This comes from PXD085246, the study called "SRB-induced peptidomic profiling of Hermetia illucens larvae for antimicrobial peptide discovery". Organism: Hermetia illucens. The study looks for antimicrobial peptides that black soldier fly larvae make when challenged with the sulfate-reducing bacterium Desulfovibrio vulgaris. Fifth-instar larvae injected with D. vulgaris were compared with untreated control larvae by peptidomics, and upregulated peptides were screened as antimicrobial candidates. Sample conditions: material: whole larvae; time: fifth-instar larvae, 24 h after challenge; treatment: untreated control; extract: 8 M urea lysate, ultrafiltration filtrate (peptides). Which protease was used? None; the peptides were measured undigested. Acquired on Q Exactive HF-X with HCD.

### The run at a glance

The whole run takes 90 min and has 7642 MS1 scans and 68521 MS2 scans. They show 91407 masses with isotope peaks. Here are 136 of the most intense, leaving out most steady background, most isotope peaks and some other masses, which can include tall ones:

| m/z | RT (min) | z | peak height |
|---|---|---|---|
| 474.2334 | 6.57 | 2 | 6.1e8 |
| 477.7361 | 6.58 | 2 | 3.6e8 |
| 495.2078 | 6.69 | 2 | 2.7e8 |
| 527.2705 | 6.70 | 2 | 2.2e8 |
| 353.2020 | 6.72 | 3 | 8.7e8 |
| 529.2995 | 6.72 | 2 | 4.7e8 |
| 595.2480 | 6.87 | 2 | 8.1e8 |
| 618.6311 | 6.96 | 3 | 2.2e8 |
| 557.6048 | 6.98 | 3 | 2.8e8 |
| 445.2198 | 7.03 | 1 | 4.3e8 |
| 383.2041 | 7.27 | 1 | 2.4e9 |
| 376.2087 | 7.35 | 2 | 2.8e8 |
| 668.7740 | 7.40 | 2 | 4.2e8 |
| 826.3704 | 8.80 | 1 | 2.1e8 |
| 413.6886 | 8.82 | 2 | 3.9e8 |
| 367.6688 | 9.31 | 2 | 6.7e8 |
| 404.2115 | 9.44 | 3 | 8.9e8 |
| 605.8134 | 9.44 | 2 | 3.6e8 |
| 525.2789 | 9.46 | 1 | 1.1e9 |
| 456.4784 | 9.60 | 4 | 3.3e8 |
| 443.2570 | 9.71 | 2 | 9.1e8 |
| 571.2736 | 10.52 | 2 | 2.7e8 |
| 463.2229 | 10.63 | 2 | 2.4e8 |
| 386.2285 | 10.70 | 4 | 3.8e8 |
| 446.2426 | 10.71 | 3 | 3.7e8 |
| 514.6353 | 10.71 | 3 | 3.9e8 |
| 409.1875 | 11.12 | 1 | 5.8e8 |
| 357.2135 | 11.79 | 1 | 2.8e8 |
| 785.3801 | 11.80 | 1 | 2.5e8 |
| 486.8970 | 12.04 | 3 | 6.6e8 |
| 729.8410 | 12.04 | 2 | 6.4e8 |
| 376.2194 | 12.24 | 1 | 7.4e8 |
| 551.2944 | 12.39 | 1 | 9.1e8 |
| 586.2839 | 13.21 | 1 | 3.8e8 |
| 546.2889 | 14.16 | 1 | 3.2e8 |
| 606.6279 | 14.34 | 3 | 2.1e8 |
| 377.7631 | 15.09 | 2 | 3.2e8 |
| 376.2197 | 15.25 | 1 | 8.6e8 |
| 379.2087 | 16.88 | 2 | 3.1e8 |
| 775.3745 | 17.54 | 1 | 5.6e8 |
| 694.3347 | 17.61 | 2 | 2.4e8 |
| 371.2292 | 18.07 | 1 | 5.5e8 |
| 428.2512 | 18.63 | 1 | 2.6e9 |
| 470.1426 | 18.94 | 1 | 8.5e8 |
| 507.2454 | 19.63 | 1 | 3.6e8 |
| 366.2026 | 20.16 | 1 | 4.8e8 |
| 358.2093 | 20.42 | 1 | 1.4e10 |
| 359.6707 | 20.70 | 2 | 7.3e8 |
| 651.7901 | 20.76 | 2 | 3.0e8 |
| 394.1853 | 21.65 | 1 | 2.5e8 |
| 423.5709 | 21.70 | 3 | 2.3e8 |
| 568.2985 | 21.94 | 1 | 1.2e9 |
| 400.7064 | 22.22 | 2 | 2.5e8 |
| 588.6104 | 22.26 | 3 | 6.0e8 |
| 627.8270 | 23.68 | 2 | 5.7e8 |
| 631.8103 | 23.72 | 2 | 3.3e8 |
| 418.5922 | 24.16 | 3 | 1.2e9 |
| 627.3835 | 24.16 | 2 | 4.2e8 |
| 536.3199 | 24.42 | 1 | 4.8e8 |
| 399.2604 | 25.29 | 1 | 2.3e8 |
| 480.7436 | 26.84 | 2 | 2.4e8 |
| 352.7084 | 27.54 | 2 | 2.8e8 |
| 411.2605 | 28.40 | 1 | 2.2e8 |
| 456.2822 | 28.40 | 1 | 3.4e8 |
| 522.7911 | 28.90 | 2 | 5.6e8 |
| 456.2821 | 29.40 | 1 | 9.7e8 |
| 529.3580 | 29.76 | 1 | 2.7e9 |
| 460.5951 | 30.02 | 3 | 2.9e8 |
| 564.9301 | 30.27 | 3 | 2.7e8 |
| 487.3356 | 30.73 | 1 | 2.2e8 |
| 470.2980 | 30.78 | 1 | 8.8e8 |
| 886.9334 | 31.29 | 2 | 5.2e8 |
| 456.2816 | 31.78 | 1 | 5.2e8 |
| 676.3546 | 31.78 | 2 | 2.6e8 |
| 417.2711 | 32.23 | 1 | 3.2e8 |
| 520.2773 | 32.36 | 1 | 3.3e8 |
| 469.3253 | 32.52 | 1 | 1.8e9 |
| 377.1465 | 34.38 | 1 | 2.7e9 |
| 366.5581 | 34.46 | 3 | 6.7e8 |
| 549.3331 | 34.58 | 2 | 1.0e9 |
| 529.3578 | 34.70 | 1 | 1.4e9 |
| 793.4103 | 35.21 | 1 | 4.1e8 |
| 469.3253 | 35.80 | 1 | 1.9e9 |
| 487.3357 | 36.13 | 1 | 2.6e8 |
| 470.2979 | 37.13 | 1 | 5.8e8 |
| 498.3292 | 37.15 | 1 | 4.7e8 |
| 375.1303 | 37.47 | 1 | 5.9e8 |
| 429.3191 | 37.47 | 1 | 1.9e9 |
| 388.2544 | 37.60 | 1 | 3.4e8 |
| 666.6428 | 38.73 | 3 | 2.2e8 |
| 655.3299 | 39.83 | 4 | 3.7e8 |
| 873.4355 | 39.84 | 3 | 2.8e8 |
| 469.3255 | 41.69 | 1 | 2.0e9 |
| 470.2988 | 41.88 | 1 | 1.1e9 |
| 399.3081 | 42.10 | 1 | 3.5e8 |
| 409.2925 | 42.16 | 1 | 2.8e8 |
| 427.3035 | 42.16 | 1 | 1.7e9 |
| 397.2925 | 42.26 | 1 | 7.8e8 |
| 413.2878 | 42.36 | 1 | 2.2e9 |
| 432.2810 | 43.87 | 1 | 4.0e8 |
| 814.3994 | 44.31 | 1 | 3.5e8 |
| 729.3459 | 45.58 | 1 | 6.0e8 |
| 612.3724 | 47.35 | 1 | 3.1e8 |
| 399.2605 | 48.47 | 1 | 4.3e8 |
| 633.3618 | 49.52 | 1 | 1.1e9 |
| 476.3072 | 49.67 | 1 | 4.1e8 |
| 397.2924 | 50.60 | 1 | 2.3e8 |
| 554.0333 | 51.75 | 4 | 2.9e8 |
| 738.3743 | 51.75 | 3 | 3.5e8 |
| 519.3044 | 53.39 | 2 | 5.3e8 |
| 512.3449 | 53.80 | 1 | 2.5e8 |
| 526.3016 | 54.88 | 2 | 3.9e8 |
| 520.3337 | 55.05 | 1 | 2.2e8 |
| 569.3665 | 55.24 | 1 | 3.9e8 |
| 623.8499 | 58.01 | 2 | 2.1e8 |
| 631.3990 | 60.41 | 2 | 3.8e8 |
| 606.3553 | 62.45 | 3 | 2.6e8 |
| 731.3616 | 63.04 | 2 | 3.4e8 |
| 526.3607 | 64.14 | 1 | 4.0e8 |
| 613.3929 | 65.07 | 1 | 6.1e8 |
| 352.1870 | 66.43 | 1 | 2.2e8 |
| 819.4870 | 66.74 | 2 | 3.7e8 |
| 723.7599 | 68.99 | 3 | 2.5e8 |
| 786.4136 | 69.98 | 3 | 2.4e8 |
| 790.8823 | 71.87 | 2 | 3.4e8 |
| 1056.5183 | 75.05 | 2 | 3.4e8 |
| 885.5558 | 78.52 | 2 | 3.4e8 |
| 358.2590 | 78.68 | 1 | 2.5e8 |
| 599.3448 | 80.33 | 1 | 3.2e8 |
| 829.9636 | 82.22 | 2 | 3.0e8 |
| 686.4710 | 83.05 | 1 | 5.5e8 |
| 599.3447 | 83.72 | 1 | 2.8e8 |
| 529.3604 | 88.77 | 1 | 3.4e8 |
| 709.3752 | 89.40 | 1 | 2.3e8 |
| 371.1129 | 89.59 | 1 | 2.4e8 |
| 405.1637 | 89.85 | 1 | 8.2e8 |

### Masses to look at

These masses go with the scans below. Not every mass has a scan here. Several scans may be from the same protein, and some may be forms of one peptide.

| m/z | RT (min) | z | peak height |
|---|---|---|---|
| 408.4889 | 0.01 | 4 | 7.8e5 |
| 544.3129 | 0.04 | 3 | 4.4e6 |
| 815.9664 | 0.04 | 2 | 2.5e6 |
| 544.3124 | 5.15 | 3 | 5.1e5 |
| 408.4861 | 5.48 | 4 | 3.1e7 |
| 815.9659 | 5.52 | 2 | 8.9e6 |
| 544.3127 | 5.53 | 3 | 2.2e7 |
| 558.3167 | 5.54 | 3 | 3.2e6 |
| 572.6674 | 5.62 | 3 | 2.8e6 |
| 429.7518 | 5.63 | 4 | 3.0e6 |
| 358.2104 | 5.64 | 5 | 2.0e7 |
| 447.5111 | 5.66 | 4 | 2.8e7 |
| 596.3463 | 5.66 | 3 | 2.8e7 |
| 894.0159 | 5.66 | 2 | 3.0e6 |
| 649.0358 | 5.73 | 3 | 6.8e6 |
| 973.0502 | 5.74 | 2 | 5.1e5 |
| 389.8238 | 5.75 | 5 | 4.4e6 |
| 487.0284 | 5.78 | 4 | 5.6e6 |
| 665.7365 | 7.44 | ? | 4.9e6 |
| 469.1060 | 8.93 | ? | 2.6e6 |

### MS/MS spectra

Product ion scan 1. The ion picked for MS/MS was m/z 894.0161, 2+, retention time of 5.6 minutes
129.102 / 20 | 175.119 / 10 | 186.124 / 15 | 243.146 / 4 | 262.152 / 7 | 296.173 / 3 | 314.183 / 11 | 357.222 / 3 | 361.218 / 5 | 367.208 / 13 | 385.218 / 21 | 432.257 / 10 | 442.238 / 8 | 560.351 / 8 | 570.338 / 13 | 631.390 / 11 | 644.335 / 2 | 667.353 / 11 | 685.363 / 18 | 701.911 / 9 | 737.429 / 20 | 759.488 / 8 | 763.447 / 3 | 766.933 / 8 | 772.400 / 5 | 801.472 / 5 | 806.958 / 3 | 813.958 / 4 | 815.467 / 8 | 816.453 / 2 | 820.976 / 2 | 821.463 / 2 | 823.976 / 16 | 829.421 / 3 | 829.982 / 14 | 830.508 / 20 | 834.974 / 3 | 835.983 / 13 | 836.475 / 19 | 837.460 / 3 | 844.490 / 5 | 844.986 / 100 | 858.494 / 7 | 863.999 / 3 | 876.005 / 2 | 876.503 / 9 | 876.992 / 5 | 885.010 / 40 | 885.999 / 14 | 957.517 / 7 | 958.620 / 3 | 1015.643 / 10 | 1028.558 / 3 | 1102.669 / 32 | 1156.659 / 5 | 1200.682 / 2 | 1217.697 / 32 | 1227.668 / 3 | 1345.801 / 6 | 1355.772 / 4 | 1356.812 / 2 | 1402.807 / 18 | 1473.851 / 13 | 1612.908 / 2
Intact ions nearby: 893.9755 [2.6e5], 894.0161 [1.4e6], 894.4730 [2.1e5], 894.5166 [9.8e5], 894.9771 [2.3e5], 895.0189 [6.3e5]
Assigned peaks:
y1	175.119
internal-GK	186.124
internal-GGK	243.146
y2	262.152
b4-H2O	296.173
b4	314.183
a5	357.222
y3	361.218
b5-H2O	367.208
b5	385.218
y4	432.257
b6	442.238
y5	560.351
b7	570.338
y6	631.390
b8-H2O	667.353
b8	685.363
y14^2+	701.911
y15^2+	737.429
y7	759.488
b17^2+	763.447
b9	772.400
y16^2+	801.472
b18^2+	806.958
y17-H2O^2+	820.976
y17-NH3^2+	821.463
b10	829.421
y17^2+	829.982
y8	830.508
y18^2+	858.494
precursor-H2O^2+	885.010
b11	957.517
y9	958.620
y10	1015.643
b12	1028.558
y11	1102.669
b13	1156.659
y12-NH3	1200.682
y12	1217.697
b14	1227.668
y13	1345.801
b15	1355.772
y14	1402.807
y15	1473.851
b18	1612.908
Likeliest peptide: AGGKAGKDSGKAKAKAVSR [confident, 99%]
From: Histone H2A (HERILL_LOCUS12911, A0A7R8V2G8)

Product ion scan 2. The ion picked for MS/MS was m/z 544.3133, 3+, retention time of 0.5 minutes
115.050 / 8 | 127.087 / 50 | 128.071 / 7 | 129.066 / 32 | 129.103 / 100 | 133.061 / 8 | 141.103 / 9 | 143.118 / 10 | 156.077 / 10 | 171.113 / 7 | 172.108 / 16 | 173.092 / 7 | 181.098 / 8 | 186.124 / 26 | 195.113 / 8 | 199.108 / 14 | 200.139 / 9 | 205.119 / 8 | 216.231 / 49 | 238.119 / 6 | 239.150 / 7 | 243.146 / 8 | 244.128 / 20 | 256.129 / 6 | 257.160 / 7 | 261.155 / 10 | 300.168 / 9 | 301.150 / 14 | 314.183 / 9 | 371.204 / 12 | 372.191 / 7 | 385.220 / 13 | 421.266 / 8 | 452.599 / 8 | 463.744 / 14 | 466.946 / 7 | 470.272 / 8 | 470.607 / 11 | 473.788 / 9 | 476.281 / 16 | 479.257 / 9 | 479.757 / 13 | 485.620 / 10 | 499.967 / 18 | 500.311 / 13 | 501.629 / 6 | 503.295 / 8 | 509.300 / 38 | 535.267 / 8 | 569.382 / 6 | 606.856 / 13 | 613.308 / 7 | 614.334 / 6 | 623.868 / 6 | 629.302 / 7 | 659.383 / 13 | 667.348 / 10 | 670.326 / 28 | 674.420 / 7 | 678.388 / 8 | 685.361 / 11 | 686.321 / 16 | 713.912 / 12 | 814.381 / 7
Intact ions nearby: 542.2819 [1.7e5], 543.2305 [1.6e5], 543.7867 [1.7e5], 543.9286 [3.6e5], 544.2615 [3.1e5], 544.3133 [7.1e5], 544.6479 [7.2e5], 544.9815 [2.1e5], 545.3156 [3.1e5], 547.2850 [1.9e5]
Relative to scan 1, this peptide measures about 156.10 Da lighter. The peaks in common include that scan's b4, b5 and b8. Shifted by that mass, divided by the ion's charge: scan 1's y3 to 205.119 (y2 here), y8 to 674.420 (y7 here), y14^2+ to 623.868 (y13^2+ here), y15^2+ to 659.383 (y14^2+ here).
Assigned peaks:
b2	129.066
y2	205.119
b4	314.183
b5	385.220
y9-H2O^2+	421.266
y10^2+	473.788
b11^2+	479.257
y16^3+	501.629
y13^2+	623.868
y14^2+	659.383
b8-H2O	667.348
y7	674.420
b15^2+	678.388
b8	685.361
b16^2+	713.912
Likeliest peptide: AGGKAGKDSGKAKAKAVS [probable, 90%]
From: Histone H2A (HERILL_LOCUS12911, A0A7R8V2G8)

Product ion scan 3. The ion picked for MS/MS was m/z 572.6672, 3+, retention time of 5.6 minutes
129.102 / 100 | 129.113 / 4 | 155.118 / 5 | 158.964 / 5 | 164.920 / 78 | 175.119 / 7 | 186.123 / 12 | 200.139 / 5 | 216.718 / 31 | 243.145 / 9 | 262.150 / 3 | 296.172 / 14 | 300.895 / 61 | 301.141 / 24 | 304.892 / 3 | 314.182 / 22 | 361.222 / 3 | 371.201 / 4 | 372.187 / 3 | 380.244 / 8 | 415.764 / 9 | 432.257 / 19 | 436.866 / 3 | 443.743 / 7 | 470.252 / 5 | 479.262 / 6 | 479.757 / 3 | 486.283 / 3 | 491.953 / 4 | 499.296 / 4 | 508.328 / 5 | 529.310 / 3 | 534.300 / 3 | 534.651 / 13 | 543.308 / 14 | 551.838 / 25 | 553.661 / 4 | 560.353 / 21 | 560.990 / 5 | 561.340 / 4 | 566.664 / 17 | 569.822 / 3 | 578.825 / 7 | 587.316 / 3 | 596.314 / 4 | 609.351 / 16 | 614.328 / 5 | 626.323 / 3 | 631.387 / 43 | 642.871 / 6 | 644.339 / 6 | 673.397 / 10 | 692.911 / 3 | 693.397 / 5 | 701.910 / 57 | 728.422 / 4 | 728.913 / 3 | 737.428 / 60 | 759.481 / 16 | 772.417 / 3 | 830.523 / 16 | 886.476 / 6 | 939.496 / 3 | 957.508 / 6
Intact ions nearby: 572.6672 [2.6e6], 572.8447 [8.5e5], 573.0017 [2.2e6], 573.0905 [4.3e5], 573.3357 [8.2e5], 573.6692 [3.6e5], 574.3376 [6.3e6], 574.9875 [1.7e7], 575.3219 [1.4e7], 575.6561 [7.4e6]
Compared with scan 1, the neutral mass is about 71.04 Da lighter. Shared peaks include that scan's y3, y4, y5, y6, y7, y8, y14^2+ and y15^2+. Moved by the same mass: scan 1's b4 to 243.145 (b3 here), b5 to 314.182 (b4 here), b6 to 371.201 (b5 here), b7 to 499.296 (b6 here), b8 to 614.328 (b7 here).
Assigned peaks:
imm R	129.113
y1	175.119
internal-GK	186.123
internal-KA	200.139
b3	243.145
y2	262.150
b4-H2O	296.172
b4	314.182
y3	361.222
b5	371.201
internal-AGKD	372.187
y7^2+	380.244
y8^2+	415.764
y4	432.257
b10^2+	443.743
b11-H2O^2+	470.252
b11^2+	479.262
y15^3+	491.953
b6	499.296
y10^2+	508.328
b12-H2O^2+	534.300
y16^3+	534.651
b12^2+	543.308
y11^2+	551.838
y17^3+	553.661
y5	560.353
precursor-H2O^3+	566.664
b13-H2O^2+	569.822
b13^2+	578.825
b7-H2O	596.314
y12^2+	609.351
b7	614.328
y6	631.387
b14^2+	642.871
y13^2+	673.397
y14-H2O^2+	692.911
y14-NH3^2+	693.397
y14^2+	701.910
y15-H2O^2+	728.422
y15-NH3^2+	728.913
y15^2+	737.428
y7	759.481
y8	830.523
b10	886.476
b11-H2O	939.496
b11	957.508
Likeliest peptide: GGKAGKDSGKAKAKAVSR [confident, 99%]
From: Histone H2A (HERILL_LOCUS12911, A0A7R8V2G8)

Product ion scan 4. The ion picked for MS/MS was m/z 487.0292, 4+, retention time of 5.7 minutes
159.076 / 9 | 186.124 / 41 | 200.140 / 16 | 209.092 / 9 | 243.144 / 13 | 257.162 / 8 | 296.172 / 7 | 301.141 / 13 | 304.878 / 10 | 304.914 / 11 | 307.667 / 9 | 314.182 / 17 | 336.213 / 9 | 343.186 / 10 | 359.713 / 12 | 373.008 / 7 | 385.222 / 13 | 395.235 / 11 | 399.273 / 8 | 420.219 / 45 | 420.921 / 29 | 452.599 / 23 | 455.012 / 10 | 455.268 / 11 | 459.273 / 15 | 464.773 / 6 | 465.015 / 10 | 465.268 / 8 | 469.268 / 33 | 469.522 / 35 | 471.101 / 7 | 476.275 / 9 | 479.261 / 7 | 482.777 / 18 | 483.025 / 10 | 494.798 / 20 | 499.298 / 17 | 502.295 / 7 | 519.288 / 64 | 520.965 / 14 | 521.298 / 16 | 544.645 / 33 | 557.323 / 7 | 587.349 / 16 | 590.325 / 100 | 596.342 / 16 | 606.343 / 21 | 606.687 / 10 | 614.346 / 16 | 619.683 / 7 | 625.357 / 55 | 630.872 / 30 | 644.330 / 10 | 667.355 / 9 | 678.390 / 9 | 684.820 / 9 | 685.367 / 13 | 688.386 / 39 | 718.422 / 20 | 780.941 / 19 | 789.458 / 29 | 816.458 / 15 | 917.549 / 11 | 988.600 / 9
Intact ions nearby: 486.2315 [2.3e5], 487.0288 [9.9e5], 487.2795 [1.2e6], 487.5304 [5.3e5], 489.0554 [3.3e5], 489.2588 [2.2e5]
Against scan 1, the neutral mass is about 158.07 Da heavier. Shared peaks include that scan's b4, b5 and b8. Shifted by that mass: scan 1's y2 to 420.219 (y4 here), y3 to 519.288 (y5 here), y4 to 590.325 (y6 here), y5 to 718.422 (y7 here), y6 to 789.458 (y8 here).
Assigned peaks:
y2-H2O	159.076
internal-GK	186.124
internal-KA	200.140
internal-GGK	243.144
internal-GKA	257.162
b4-H2O	296.172
b4	314.182
b8^2+	343.186
y7^2+	359.713
b5	385.222
y8^2+	395.235
internal-KAKA	399.273
y4	420.219
y13^3+	420.921
b15^3+	452.599
y19^4+	455.012
y9^2+	459.273
y20^4+	469.268
y20^4+ isotope	469.522
b16^3+	476.275
b11^2+	479.261
precursor-NH3^4+	482.777
precursor-NH3^4+ isotope	483.025
y10^2+	494.798
y5	519.288
y16^3+	520.965
y16^3+ isotope	521.298
y17^3+	544.645
y12^2+	587.349
y6	590.325
y19^3+	606.343
b14^2+	614.346
y20^3+	625.357
y13^2+	630.872
b8-H2O	667.355
b15^2+	678.390
b8	685.367
y14^2+	688.386
y7	718.422
y16^2+	780.941
y8	789.458
y17^2+	816.458
y9	917.549
y10	988.600
Likeliest peptide: AGGKAGKDSGKAKAKAVSRSA [confident, 99%]
From: Histone H2A (HERILL_LOCUS12911, A0A7R8V2G8)

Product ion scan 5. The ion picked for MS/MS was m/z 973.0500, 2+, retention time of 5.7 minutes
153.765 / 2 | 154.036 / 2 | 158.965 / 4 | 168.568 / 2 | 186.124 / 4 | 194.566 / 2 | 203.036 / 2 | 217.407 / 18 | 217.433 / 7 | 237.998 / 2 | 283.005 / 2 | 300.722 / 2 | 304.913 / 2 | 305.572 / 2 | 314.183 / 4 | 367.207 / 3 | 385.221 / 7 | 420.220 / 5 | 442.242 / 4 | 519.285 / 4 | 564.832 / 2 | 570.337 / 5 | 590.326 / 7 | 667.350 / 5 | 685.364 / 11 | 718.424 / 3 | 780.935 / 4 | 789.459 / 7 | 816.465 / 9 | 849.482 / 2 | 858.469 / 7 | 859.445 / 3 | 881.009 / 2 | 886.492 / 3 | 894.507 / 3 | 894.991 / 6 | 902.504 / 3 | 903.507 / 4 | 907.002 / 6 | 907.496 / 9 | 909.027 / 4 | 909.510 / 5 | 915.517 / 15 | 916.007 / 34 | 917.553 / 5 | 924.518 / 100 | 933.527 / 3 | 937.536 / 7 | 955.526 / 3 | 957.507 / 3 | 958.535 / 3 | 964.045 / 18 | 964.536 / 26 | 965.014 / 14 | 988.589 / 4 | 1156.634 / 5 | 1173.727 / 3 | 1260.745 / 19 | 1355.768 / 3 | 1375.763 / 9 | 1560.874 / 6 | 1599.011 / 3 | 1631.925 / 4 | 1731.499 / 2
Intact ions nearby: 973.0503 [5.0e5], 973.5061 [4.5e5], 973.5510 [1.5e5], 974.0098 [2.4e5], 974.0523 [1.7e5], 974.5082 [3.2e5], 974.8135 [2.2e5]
Same neutral mass as scan 4, in a different charge state and at about the same time. Shared peaks include scan 4's y5, y6, y7, y8, y9, y10, y16^2+ and y17^2+.
Assigned peaks:
internal-GK	186.124
b4	314.183
b5-H2O	367.207
b5	385.221
y4	420.220
b6	442.242
y5	519.285
b7	570.337
y6	590.326
b8-H2O	667.350
b8	685.364
y7	718.424
y16^2+	780.935
y8	789.459
y17^2+	816.465
y19^2+	909.027
y9	917.553
y20^2+	937.536
b11	957.507
precursor-H2O^2+	964.045
precursor-NH3^2+	964.536
y10	988.589
b13	1156.634
y12	1173.727
y13	1260.745
b15	1355.768
y14	1375.763
y16	1560.874
y17	1631.925
Likeliest peptide: AGGKAGKDSGKAKAKAVSRSA [confident, 99%]
From: Histone H2A (HERILL_LOCUS12911, A0A7R8V2G8)

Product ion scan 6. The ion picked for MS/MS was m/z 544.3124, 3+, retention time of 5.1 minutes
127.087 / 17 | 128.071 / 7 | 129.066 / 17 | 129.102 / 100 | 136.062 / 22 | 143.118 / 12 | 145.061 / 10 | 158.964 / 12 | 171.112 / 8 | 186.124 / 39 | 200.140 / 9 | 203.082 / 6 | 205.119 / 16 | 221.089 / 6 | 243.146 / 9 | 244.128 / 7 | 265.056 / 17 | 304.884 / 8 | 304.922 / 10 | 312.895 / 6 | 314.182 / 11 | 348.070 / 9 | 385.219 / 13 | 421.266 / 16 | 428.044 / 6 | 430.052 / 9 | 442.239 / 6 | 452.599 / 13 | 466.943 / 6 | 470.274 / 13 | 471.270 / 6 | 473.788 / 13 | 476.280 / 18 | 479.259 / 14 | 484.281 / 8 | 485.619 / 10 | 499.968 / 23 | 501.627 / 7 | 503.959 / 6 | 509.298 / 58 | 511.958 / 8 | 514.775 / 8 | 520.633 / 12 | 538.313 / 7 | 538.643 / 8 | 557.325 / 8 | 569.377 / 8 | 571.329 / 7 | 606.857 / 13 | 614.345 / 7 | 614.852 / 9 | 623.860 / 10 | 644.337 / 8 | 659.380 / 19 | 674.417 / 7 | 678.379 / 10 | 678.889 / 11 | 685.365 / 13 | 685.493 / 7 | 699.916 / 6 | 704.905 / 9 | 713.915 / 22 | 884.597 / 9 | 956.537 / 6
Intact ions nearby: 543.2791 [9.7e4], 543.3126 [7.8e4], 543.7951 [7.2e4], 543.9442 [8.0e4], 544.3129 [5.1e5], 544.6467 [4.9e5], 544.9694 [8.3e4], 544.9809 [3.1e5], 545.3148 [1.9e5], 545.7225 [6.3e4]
The same precursor as scan 2, but 5 min later. The peaks in common include scan 2's b15^2+, b16^2+, y2, y7, y10^2+, y13^2+, y14^2+ and y16^3+.
Assigned peaks:
b2	129.066
y2	205.119
internal-GGK	243.146
b4	314.182
b5	385.219
y9-H2O^2+	421.266
b6	442.239
y10^2+	473.788
b11^2+	479.259
y16^3+	501.627
b12^2+	514.775
y17^3+	520.633
precursor-H2O^3+	538.313
precursor-NH3^3+	538.643
b14^2+	614.345
y13-H2O^2+	614.852
y13^2+	623.860
y14^2+	659.380
y7	674.417
b15^2+	678.379
b8	685.365
b16-H2O^2+	704.905
b16^2+	713.915
Likeliest peptide: AGGKAGKDSGKAKAKAVS [confident, 99%]
From: Histone H2A (HERILL_LOCUS12911, A0A7R8V2G8)

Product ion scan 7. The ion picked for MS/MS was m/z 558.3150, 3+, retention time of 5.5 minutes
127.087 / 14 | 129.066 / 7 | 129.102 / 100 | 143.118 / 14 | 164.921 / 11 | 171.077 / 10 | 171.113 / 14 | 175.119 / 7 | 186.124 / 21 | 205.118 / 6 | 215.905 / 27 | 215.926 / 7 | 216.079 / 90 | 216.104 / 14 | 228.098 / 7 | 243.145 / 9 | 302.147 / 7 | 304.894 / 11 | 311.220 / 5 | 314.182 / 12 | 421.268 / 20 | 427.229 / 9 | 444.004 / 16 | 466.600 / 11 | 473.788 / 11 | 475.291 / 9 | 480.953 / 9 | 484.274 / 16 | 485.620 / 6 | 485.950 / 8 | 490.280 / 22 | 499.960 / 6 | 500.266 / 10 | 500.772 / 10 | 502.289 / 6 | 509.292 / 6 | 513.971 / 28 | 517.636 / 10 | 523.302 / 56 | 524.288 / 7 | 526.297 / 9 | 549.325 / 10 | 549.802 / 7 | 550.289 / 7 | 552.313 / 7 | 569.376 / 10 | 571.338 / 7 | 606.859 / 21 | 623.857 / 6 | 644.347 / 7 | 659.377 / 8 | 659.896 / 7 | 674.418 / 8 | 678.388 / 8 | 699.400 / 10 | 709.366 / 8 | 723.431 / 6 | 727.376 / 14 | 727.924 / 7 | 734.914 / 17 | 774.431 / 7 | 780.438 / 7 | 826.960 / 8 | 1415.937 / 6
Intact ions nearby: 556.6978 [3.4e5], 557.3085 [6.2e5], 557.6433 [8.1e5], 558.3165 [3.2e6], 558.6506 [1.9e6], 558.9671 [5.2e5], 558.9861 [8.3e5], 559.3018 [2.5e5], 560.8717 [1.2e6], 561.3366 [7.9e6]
Relative to scan 2, the neutral mass is about 42.01 Da heavier. Shared peaks include scan 2's y2, y7, y10^2+, y13^2+ and y14^2+. Moved by the same mass, divided by the ion's charge: that scan's b2 to 171.077, b5 to 427.229, b8 to 727.376, b11^2+ to 500.266, b15^2+ to 699.400.
Assigned peaks:
b2	171.077
y2	205.118
b3	228.098
y9-H2O^2+	421.268
b5	427.229
y10^2+	473.788
y5	475.291
b11^2+	500.266
b11^2+ isotope	500.772
precursor-H2O^3+	552.313
y13^2+	623.857
y14^2+	659.377
y7	674.418
b15^2+	699.400
b8-H2O	709.366
y15^2+	723.431
b8	727.376
b16^2+	734.914
y17^2+	780.438
Likeliest peptide: (ac)-AGGKAGKDSGKAKAKAVS [confident, 99%]
From: Histone H2A (HERILL_LOCUS12911, A0A7R8V2G8)

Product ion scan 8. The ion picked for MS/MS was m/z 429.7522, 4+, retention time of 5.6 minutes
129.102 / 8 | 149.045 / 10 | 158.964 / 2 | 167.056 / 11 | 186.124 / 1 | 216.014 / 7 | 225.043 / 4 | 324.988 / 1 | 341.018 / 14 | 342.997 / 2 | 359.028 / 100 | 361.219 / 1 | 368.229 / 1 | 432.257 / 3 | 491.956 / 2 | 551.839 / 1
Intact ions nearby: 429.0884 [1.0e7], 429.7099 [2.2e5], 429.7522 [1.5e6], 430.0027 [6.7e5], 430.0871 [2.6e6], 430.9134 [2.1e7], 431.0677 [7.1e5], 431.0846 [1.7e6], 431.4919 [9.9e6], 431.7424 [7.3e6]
The same neutral mass as scan 3, at another charge and at about the same time. Recurring here: that scan's y3, y4, y11^2+ and y15^3+.
Assigned peaks:
y3	361.219
y11^3+	368.229
y4	432.257
y15^3+	491.956
y11^2+	551.839
Likeliest peptide: GGKAGKDSGKAKAKAVSR [possible, 60%]
From: Histone H2A (HERILL_LOCUS12911, A0A7R8V2G8), if the peptide is right

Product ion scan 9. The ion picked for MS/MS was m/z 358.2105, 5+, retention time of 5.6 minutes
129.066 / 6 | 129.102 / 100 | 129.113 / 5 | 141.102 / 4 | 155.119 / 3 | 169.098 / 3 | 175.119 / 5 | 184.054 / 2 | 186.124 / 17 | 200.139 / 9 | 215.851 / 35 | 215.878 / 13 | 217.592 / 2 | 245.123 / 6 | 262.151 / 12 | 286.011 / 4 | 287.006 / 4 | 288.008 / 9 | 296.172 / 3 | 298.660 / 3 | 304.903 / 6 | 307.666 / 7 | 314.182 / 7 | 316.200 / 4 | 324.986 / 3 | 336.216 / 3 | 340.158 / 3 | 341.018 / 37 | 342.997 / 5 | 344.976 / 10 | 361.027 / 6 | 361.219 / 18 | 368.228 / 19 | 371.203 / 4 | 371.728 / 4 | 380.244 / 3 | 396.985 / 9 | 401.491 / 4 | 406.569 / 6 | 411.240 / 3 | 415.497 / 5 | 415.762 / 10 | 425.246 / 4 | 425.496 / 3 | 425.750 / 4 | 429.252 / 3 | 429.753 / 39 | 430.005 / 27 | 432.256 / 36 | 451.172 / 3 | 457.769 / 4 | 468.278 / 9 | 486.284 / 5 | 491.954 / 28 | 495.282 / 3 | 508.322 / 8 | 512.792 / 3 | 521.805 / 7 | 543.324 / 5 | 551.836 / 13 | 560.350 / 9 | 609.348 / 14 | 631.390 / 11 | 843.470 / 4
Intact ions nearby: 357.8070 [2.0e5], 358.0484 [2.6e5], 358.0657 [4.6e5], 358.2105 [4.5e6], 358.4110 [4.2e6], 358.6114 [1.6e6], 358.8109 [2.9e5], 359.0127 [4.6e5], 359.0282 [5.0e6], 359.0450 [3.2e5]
Same neutral mass as scan 1, in a different charge state and at about the same time. Recurring here: scan 1's b4, y1, y2, y3, y4, y5 and y6.
Assigned peaks:
b2	129.066
imm R	129.113
y1	175.119
y2-NH3	245.123
y2	262.151
b4-H2O	296.172
b4	314.182
y6^2+	316.200
y3	361.219
y11^3+	368.228
y7-NH3^2+	371.728
y7^2+	380.244
y12^3+	406.569
y8^2+	415.762
y4	432.256
y14^3+	468.278
y15^3+	491.954
y10^2+	508.322
y5-NH3	543.324
y11^2+	551.836
y5	560.350
y12^2+	609.348
y6	631.390
Likeliest peptide: AGGKAGKDSGKAKAKAVSR [confident, 99%]
From: Histone H2A (HERILL_LOCUS12911, A0A7R8V2G8)

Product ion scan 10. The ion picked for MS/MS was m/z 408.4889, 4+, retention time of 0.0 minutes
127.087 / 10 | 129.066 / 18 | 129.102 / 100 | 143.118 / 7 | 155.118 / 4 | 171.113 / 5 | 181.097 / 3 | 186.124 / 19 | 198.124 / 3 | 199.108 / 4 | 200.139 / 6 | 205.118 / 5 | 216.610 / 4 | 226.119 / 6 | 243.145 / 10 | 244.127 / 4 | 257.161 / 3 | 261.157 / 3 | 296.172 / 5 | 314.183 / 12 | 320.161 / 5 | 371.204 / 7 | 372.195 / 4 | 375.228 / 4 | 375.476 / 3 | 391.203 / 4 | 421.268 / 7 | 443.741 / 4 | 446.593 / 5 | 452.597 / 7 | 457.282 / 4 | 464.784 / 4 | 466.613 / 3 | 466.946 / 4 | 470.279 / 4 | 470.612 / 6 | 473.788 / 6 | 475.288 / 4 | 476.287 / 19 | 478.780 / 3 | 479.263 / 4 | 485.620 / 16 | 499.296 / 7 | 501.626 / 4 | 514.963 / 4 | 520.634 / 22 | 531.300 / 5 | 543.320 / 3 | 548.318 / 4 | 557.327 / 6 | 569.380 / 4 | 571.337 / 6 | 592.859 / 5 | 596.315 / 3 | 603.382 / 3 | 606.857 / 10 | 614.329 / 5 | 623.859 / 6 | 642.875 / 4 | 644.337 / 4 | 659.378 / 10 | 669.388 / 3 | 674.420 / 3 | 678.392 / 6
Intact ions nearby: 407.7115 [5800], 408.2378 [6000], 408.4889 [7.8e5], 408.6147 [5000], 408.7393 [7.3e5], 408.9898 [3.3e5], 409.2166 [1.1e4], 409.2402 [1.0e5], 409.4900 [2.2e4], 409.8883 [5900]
The same neutral mass as scan 2, at another charge. Recurring here: scan 2's b11^2+, b15^2+, y2, y7, y10^2+, y13^2+, y14^2+ and y16^3+.
Assigned peaks:
b2	129.066
y2	205.118
internal-GGK	243.145
internal-GKA	257.161
b4-H2O	296.172
b4	314.183
y9-H2O^2+	421.268
b15^3+	452.597
y5-H2O	457.282
y10-H2O^2+	464.784
y10^2+	473.788
y5	475.288
b11^2+	479.263
y16^3+	501.626
y17^3+	520.634
y11^2+	531.300
y6	603.382
y13^2+	623.859
y14^2+	659.378
b15-H2O^2+	669.388
y7	674.420
b15^2+	678.392
Likeliest peptide: AGGKAGKDSGKAKAKAVS [probable, 90%]
From: Histone H2A (HERILL_LOCUS12911, A0A7R8V2G8)

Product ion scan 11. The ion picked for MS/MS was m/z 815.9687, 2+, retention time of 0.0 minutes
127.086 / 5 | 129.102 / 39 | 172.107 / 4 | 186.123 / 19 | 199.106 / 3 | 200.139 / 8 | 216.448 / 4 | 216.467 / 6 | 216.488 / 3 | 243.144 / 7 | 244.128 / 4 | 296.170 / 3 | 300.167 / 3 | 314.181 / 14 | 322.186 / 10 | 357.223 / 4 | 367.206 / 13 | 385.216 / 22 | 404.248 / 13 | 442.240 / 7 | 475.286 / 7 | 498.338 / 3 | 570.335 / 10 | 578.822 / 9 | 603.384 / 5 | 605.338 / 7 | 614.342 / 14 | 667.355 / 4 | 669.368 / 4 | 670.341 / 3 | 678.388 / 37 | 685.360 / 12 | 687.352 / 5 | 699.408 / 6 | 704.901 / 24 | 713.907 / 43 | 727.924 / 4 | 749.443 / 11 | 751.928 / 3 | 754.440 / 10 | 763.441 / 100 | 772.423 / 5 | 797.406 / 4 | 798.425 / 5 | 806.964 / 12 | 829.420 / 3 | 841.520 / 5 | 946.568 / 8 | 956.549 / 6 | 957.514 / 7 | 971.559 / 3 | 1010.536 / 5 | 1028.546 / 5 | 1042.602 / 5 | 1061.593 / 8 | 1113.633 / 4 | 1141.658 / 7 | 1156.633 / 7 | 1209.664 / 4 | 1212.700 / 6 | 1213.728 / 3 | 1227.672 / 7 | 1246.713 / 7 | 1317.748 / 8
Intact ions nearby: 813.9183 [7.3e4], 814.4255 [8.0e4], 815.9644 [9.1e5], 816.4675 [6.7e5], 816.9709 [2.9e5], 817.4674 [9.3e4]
Same neutral mass as scan 10, in a different charge state and at about the same time. Shared peaks include that scan's b4, b15^2+, y5 and y6.
Assigned peaks:
internal-GK	186.123
internal-KA	200.139
internal-GGK	243.144
internal-KD	244.128
b4-H2O	296.170
b4	314.181
a5	357.223
b5-H2O	367.206
b5	385.216
y4	404.248
b6	442.240
y5	475.286
b7	570.335
b13^2+	578.822
y6	603.384
b14-H2O^2+	605.338
b14^2+	614.342
b8-H2O	667.355
b15^2+	678.388
b8	685.360
b16-H2O^2+	704.901
b16^2+	713.907
y16^2+	751.928
b17-H2O^2+	754.440
b17^2+	763.441
precursor-H2O^2+	806.964
b10	829.420
y9-H2O	841.520
y10	946.568
b11	957.514
b12-H2O	1010.536
b12	1028.546
y11	1061.593
b13	1156.633
b14-H2O	1209.664
b14	1227.672
y13	1246.713
y14	1317.748
Likeliest peptide: AGGKAGKDSGKAKAKAVS [confident, 99%]
From: Histone H2A (HERILL_LOCUS12911, A0A7R8V2G8)

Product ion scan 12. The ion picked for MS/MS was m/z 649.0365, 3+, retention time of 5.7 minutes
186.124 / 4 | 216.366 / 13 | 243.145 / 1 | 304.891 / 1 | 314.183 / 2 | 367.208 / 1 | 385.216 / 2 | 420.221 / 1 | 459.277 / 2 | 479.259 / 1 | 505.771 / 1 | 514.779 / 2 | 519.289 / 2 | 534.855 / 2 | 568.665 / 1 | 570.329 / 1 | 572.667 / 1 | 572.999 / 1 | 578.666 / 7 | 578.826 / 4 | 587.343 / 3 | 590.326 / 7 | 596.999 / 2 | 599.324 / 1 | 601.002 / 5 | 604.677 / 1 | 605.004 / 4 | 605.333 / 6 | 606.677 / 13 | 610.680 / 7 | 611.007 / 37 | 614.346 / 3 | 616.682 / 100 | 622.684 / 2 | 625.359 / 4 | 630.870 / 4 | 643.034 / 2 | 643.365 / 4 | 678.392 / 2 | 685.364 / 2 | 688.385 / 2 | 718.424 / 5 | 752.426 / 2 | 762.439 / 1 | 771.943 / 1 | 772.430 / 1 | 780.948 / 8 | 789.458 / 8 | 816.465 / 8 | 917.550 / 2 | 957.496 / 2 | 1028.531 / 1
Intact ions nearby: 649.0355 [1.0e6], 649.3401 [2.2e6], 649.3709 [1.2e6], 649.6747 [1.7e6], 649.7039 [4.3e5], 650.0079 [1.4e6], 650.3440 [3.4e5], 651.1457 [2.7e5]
Same neutral mass as scan 4, at another charge and at about the same time. Shared peaks include scan 4's y8, y9, y9^2+, y13^2+, y14^2+, y16^2+, y17^2+ and y20^3+.
Assigned peaks:
internal-GGK	243.145
b4	314.183
b5-H2O	367.208
b5	385.216
y4	420.221
y9^2+	459.277
b11^2+	479.259
b12-H2O^2+	505.771
b12^2+	514.779
y5	519.289
b7	570.329
b13^2+	578.826
y18^3+	587.343
y6	590.326
b14-H2O^2+	605.333
b14^2+	614.346
y20^3+	625.359
y13^2+	630.870
precursor-H2O^3+	643.034
precursor-NH3^3+	643.365
b15^2+	678.392
b8	685.364
y14^2+	688.385
y7	718.424
y15^2+	752.426
y16-H2O^2+	771.943
y8-NH3	772.430
y16^2+	780.948
y8	789.458
y17^2+	816.465
y9	917.550
Likeliest peptide: AGGKAGKDSGKAKAKAVSRSA [confident, 99%]
From: Histone H2A (HERILL_LOCUS12911, A0A7R8V2G8)

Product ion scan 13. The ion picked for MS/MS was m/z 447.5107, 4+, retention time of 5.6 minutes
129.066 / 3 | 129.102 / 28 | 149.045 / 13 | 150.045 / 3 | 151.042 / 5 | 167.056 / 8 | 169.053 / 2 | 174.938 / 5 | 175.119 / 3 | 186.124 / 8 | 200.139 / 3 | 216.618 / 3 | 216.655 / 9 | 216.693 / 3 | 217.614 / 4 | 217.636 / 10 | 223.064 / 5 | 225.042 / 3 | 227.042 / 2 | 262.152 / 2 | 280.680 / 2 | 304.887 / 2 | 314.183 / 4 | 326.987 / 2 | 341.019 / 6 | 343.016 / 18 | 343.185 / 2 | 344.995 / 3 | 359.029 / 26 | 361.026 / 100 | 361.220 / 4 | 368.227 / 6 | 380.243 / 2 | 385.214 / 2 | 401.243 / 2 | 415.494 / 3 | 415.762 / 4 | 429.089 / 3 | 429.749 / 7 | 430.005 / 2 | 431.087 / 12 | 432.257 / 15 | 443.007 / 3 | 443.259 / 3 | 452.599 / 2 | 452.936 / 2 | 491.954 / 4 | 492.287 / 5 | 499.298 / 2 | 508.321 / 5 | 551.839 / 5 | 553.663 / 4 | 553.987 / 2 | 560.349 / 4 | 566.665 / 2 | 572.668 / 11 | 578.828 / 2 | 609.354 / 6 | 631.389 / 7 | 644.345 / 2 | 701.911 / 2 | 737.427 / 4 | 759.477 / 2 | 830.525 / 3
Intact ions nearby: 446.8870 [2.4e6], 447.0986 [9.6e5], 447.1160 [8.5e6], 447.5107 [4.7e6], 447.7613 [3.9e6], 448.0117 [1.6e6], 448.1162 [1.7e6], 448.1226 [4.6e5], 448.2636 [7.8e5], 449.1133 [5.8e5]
The same neutral mass as scan 9, in a different charge state and at about the same time. Shared peaks include scan 9's y6, y7^2+, y8^2+, y10^2+, y11^2+, y11^3+, y12^2+ and y15^3+.
Assigned peaks:
b2	129.066
y1	175.119
y2	262.152
y5^2+	280.680
b4	314.183
b8^2+	343.185
y3	361.220
y11^3+	368.227
y7^2+	380.243
b5	385.214
y16^4+	401.243
y17^4+	415.494
y8^2+	415.762
y4	432.257
precursor-H2O^4+	443.007
precursor-NH3^4+	443.259
b15^3+	452.599
b15^3+ isotope	452.936
y15^3+	491.954
y15^3+ isotope	492.287
y10^2+	508.321
y11^2+	551.839
y17^3+	553.663
y5	560.349
y18^3+	572.668
b13^2+	578.828
y12^2+	609.354
y6	631.389
y14^2+	701.911
y15^2+	737.427
y7	759.477
y8	830.525
Likeliest peptide: AGGKAGKDSGKAKAKAVSR [confident, 99%]
From: Histone H2A (HERILL_LOCUS12911, A0A7R8V2G8)

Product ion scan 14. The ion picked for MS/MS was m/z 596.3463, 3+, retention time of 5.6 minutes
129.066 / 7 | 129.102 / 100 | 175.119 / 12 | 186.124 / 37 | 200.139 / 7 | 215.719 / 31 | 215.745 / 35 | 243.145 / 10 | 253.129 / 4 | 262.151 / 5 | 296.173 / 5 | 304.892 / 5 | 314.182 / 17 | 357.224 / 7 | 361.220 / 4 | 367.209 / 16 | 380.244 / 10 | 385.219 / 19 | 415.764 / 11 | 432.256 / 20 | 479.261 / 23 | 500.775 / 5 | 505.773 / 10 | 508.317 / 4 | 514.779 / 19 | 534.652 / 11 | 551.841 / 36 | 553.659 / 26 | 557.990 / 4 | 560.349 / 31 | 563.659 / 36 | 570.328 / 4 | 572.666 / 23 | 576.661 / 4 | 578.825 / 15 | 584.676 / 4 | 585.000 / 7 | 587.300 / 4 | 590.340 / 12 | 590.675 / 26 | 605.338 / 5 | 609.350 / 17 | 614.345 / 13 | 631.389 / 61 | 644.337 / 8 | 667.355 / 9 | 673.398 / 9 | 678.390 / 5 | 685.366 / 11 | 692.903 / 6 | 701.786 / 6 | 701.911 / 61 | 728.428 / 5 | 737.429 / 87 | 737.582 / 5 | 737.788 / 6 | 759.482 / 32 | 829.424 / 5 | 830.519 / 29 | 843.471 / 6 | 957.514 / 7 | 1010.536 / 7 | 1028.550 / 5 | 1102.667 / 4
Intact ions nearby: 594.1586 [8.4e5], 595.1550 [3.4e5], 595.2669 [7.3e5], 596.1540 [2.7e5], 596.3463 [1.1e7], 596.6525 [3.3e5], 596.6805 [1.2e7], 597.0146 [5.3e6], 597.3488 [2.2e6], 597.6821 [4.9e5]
The same neutral mass as scan 1, at another charge and at about the same time. Shared peaks include scan 1's y4, y5, y6, y7, y8, y11, y14^2+ and y15^2+.
Assigned peaks:
b2	129.066
y1	175.119
internal-GK	186.124
internal-KA	200.139
internal-GGK	243.145
y2	262.151
b4-H2O	296.173
b4	314.182
a5	357.224
y3	361.220
b5-H2O	367.209
y7^2+	380.244
b5	385.219
y8^2+	415.764
y4	432.256
b11^2+	479.261
b12-H2O^2+	505.773
y10^2+	508.317
b12^2+	514.779
y16^3+	534.652
y11^2+	551.841
y17^3+	553.659
y5	560.349
y18^3+	572.666
b13^2+	578.825
precursor-H2O^3+	590.340
precursor-NH3^3+	590.675
b14-H2O^2+	605.338
y12^2+	609.350
b14^2+	614.345
y6	631.389
b8-H2O	667.355
y13^2+	673.398
b15^2+	678.390
b8	685.366
y14-H2O^2+	692.903
y14^2+	701.911
y15-H2O^2+	728.428
y15^2+	737.429
y7	759.482
b10	829.424
y8	830.519
b11	957.514
b12-H2O	1010.536
b12	1028.550
y11	1102.667
Likeliest peptide: AGGKAGKDSGKAKAKAVSR [confident, 99%]
From: Histone H2A (HERILL_LOCUS12911, A0A7R8V2G8)

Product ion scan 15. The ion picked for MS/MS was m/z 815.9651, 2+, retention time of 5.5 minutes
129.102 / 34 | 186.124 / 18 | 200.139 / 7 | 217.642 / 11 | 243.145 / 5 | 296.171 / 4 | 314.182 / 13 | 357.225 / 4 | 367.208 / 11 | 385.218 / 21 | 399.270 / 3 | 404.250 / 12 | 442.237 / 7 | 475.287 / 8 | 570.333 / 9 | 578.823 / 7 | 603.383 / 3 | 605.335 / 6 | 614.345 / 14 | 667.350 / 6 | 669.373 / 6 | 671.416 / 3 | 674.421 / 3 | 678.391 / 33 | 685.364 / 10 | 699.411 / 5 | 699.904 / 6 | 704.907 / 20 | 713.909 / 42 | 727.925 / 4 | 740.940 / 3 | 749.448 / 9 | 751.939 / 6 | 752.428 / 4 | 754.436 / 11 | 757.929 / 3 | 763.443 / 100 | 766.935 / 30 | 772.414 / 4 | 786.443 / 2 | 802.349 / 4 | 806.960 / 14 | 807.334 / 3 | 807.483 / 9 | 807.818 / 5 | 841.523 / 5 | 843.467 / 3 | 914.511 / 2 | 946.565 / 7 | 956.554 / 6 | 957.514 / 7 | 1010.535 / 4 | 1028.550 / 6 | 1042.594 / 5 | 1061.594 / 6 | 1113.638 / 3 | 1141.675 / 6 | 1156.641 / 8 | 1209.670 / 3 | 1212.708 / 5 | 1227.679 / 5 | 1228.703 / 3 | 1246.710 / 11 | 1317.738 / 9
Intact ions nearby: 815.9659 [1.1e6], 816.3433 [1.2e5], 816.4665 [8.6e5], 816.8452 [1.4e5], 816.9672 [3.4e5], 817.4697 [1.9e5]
Same neutral mass as scan 6, in a different charge state and at about the same time. Shared peaks include scan 6's b4, b5, b6, b8, b14^2+, b15^2+, b16^2+ and y7.
Assigned peaks:
internal-GK	186.124
internal-KA	200.139
internal-GGK	243.145
b4-H2O	296.171
b4	314.182
a5	357.225
b5-H2O	367.208
b5	385.218
internal-KAKA	399.270
y4	404.250
b6	442.237
y5	475.287
b7	570.333
b13^2+	578.823
y6	603.383
b14-H2O^2+	605.335
b14^2+	614.345
b8-H2O	667.350
y7	674.421
b15^2+	678.391
b8	685.364
b16-H2O^2+	704.907
b16^2+	713.909
y16^2+	751.939
b17-H2O^2+	754.436
b17^2+	763.443
precursor-H2O^2+	806.960
y9-H2O	841.523
y10	946.565
b11	957.514
b12-H2O	1010.535
b12	1028.550
y11	1061.594
b13	1156.641
b14-H2O	1209.670
b14	1227.679
y13-H2O	1228.703
y13	1246.710
y14	1317.738
Likeliest peptide: AGGKAGKDSGKAKAKAVS [confident, 99%]
From: Histone H2A (HERILL_LOCUS12911, A0A7R8V2G8)

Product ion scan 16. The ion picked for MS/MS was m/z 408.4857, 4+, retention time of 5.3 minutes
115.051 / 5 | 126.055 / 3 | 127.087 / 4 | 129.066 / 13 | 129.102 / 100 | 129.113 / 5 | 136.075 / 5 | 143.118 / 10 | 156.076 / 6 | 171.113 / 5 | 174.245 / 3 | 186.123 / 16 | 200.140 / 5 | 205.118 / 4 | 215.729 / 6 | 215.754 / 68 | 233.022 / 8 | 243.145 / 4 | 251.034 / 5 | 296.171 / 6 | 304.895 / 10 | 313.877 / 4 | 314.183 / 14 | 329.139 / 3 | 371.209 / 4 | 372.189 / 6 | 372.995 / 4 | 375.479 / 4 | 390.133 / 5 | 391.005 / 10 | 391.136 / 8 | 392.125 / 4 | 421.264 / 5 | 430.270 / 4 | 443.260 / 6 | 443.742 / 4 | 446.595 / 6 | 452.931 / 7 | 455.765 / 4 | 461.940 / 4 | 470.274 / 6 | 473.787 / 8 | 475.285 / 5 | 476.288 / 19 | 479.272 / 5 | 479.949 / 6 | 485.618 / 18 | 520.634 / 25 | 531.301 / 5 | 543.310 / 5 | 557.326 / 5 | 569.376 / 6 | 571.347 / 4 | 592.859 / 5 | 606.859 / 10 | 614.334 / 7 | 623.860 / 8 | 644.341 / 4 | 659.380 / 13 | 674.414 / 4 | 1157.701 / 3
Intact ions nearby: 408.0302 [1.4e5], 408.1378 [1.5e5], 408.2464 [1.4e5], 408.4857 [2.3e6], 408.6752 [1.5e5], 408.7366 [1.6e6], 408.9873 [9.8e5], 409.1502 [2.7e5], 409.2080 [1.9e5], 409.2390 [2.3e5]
Same neutral mass as scan 6, in a different charge state and at about the same time. Shared peaks include that scan's b4, b14^2+, y2, y7, y10^2+, y13^2+, y14^2+ and y17^3+.
Assigned peaks:
b2	129.066
y2	205.118
internal-GGK	243.145
b4-H2O	296.171
b4	314.183
internal-AGKD	372.189
y9-H2O^2+	421.264
y9^2+	430.270
y10^2+	473.787
y5	475.285
y17^3+	520.634
y11^2+	531.301
b14^2+	614.334
y13^2+	623.860
y14^2+	659.380
y7	674.414
Likeliest peptide: AGGKAGKDSGKAKAKAVS [confident, 99%]
From: Histone H2A (HERILL_LOCUS12911, A0A7R8V2G8)

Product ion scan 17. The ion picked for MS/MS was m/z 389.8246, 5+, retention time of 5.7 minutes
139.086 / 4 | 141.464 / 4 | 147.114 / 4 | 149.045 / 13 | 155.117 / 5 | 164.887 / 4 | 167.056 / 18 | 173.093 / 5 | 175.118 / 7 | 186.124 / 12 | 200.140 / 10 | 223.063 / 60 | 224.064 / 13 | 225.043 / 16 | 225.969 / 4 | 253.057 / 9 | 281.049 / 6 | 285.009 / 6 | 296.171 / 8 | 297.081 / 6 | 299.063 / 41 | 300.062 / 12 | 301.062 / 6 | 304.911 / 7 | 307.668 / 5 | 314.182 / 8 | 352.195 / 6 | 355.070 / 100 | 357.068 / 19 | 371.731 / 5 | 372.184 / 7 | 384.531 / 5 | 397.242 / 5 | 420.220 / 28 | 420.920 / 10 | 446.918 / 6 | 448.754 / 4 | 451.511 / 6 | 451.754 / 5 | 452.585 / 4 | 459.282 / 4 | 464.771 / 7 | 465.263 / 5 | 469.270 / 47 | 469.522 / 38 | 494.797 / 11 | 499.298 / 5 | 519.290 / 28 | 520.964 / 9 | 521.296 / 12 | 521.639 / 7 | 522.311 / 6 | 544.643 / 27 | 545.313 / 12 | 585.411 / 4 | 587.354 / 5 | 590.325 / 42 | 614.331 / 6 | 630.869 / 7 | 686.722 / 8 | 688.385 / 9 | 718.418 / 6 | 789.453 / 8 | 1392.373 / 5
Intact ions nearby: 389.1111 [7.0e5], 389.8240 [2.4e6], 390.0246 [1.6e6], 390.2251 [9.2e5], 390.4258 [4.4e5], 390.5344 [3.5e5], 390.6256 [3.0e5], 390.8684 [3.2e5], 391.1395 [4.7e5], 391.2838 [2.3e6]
Same neutral mass as scan 12, at another charge and at about the same time. Shared peaks include scan 12's y4, y5, y6, y7, y8, y9^2+, y13^2+ and y14^2+.
Assigned peaks:
b4-H2O	296.171
b4	314.182
internal-AGKD	372.184
y4	420.220
y13^3+	420.920
y9^2+	459.282
y10^2+	494.797
y5	519.290
y16^3+	520.964
y16^3+ isotope	521.296
y17^3+	544.643
y12^2+	587.354
y6	590.325
y13^2+	630.869
y14^2+	688.385
y7	718.418
y8	789.453
Likeliest peptide: AGGKAGKDSGKAKAKAVSRSA [confident, 99%]
From: Histone H2A (HERILL_LOCUS12911, A0A7R8V2G8)

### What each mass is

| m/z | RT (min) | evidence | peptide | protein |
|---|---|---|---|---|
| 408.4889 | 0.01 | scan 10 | AGGKAGKDSGKAKAKAVS | Histone H2A (A0A7R8V2G8) |
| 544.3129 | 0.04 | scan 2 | AGGKAGKDSGKAKAKAVS | Histone H2A (A0A7R8V2G8) |
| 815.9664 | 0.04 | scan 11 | AGGKAGKDSGKAKAKAVS | Histone H2A (A0A7R8V2G8) |
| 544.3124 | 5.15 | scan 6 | AGGKAGKDSGKAKAKAVS | Histone H2A (A0A7R8V2G8) |
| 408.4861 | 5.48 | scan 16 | AGGKAGKDSGKAKAKAVS | Histone H2A (A0A7R8V2G8) |
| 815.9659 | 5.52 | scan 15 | AGGKAGKDSGKAKAKAVS | Histone H2A (A0A7R8V2G8) |
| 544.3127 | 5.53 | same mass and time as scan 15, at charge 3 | AGGKAGKDSGKAKAKAVS | Histone H2A (A0A7R8V2G8) |
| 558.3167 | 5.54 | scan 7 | (ac)-AGGKAGKDSGKAKAKAVS | Histone H2A (A0A7R8V2G8) |
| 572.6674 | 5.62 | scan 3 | GGKAGKDSGKAKAKAVSR | Histone H2A (A0A7R8V2G8) |
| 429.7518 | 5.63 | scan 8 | GGKAGKDSGKAKAKAVSR (uncertain) | Histone H2A (A0A7R8V2G8), if the peptide is right |
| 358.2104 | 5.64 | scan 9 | AGGKAGKDSGKAKAKAVSR | Histone H2A (A0A7R8V2G8) |
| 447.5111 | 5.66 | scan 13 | AGGKAGKDSGKAKAKAVSR | Histone H2A (A0A7R8V2G8) |
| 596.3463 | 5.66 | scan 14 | AGGKAGKDSGKAKAKAVSR | Histone H2A (A0A7R8V2G8) |
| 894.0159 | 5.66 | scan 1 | AGGKAGKDSGKAKAKAVSR | Histone H2A (A0A7R8V2G8) |
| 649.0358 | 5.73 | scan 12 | AGGKAGKDSGKAKAKAVSRSA | Histone H2A (A0A7R8V2G8) |
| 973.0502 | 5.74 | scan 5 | AGGKAGKDSGKAKAKAVSRSA | Histone H2A (A0A7R8V2G8) |
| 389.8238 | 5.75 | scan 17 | AGGKAGKDSGKAKAKAVSRSA | Histone H2A (A0A7R8V2G8) |
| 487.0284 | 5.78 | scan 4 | AGGKAGKDSGKAKAKAVSRSA | Histone H2A (A0A7R8V2G8) |
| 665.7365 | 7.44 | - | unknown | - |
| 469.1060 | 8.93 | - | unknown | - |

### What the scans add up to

- Scans 1, 2, 3, 4, 5, 6, 7, 9, 10, 11, 12, 13, 14, 15, 16 and 17: 4 peptides of Histone H2A (HERILL_LOCUS12911, A0A7R8V2G8). These scans cover residues 2-22 of its 126 residues. Scan 8 may belong here too.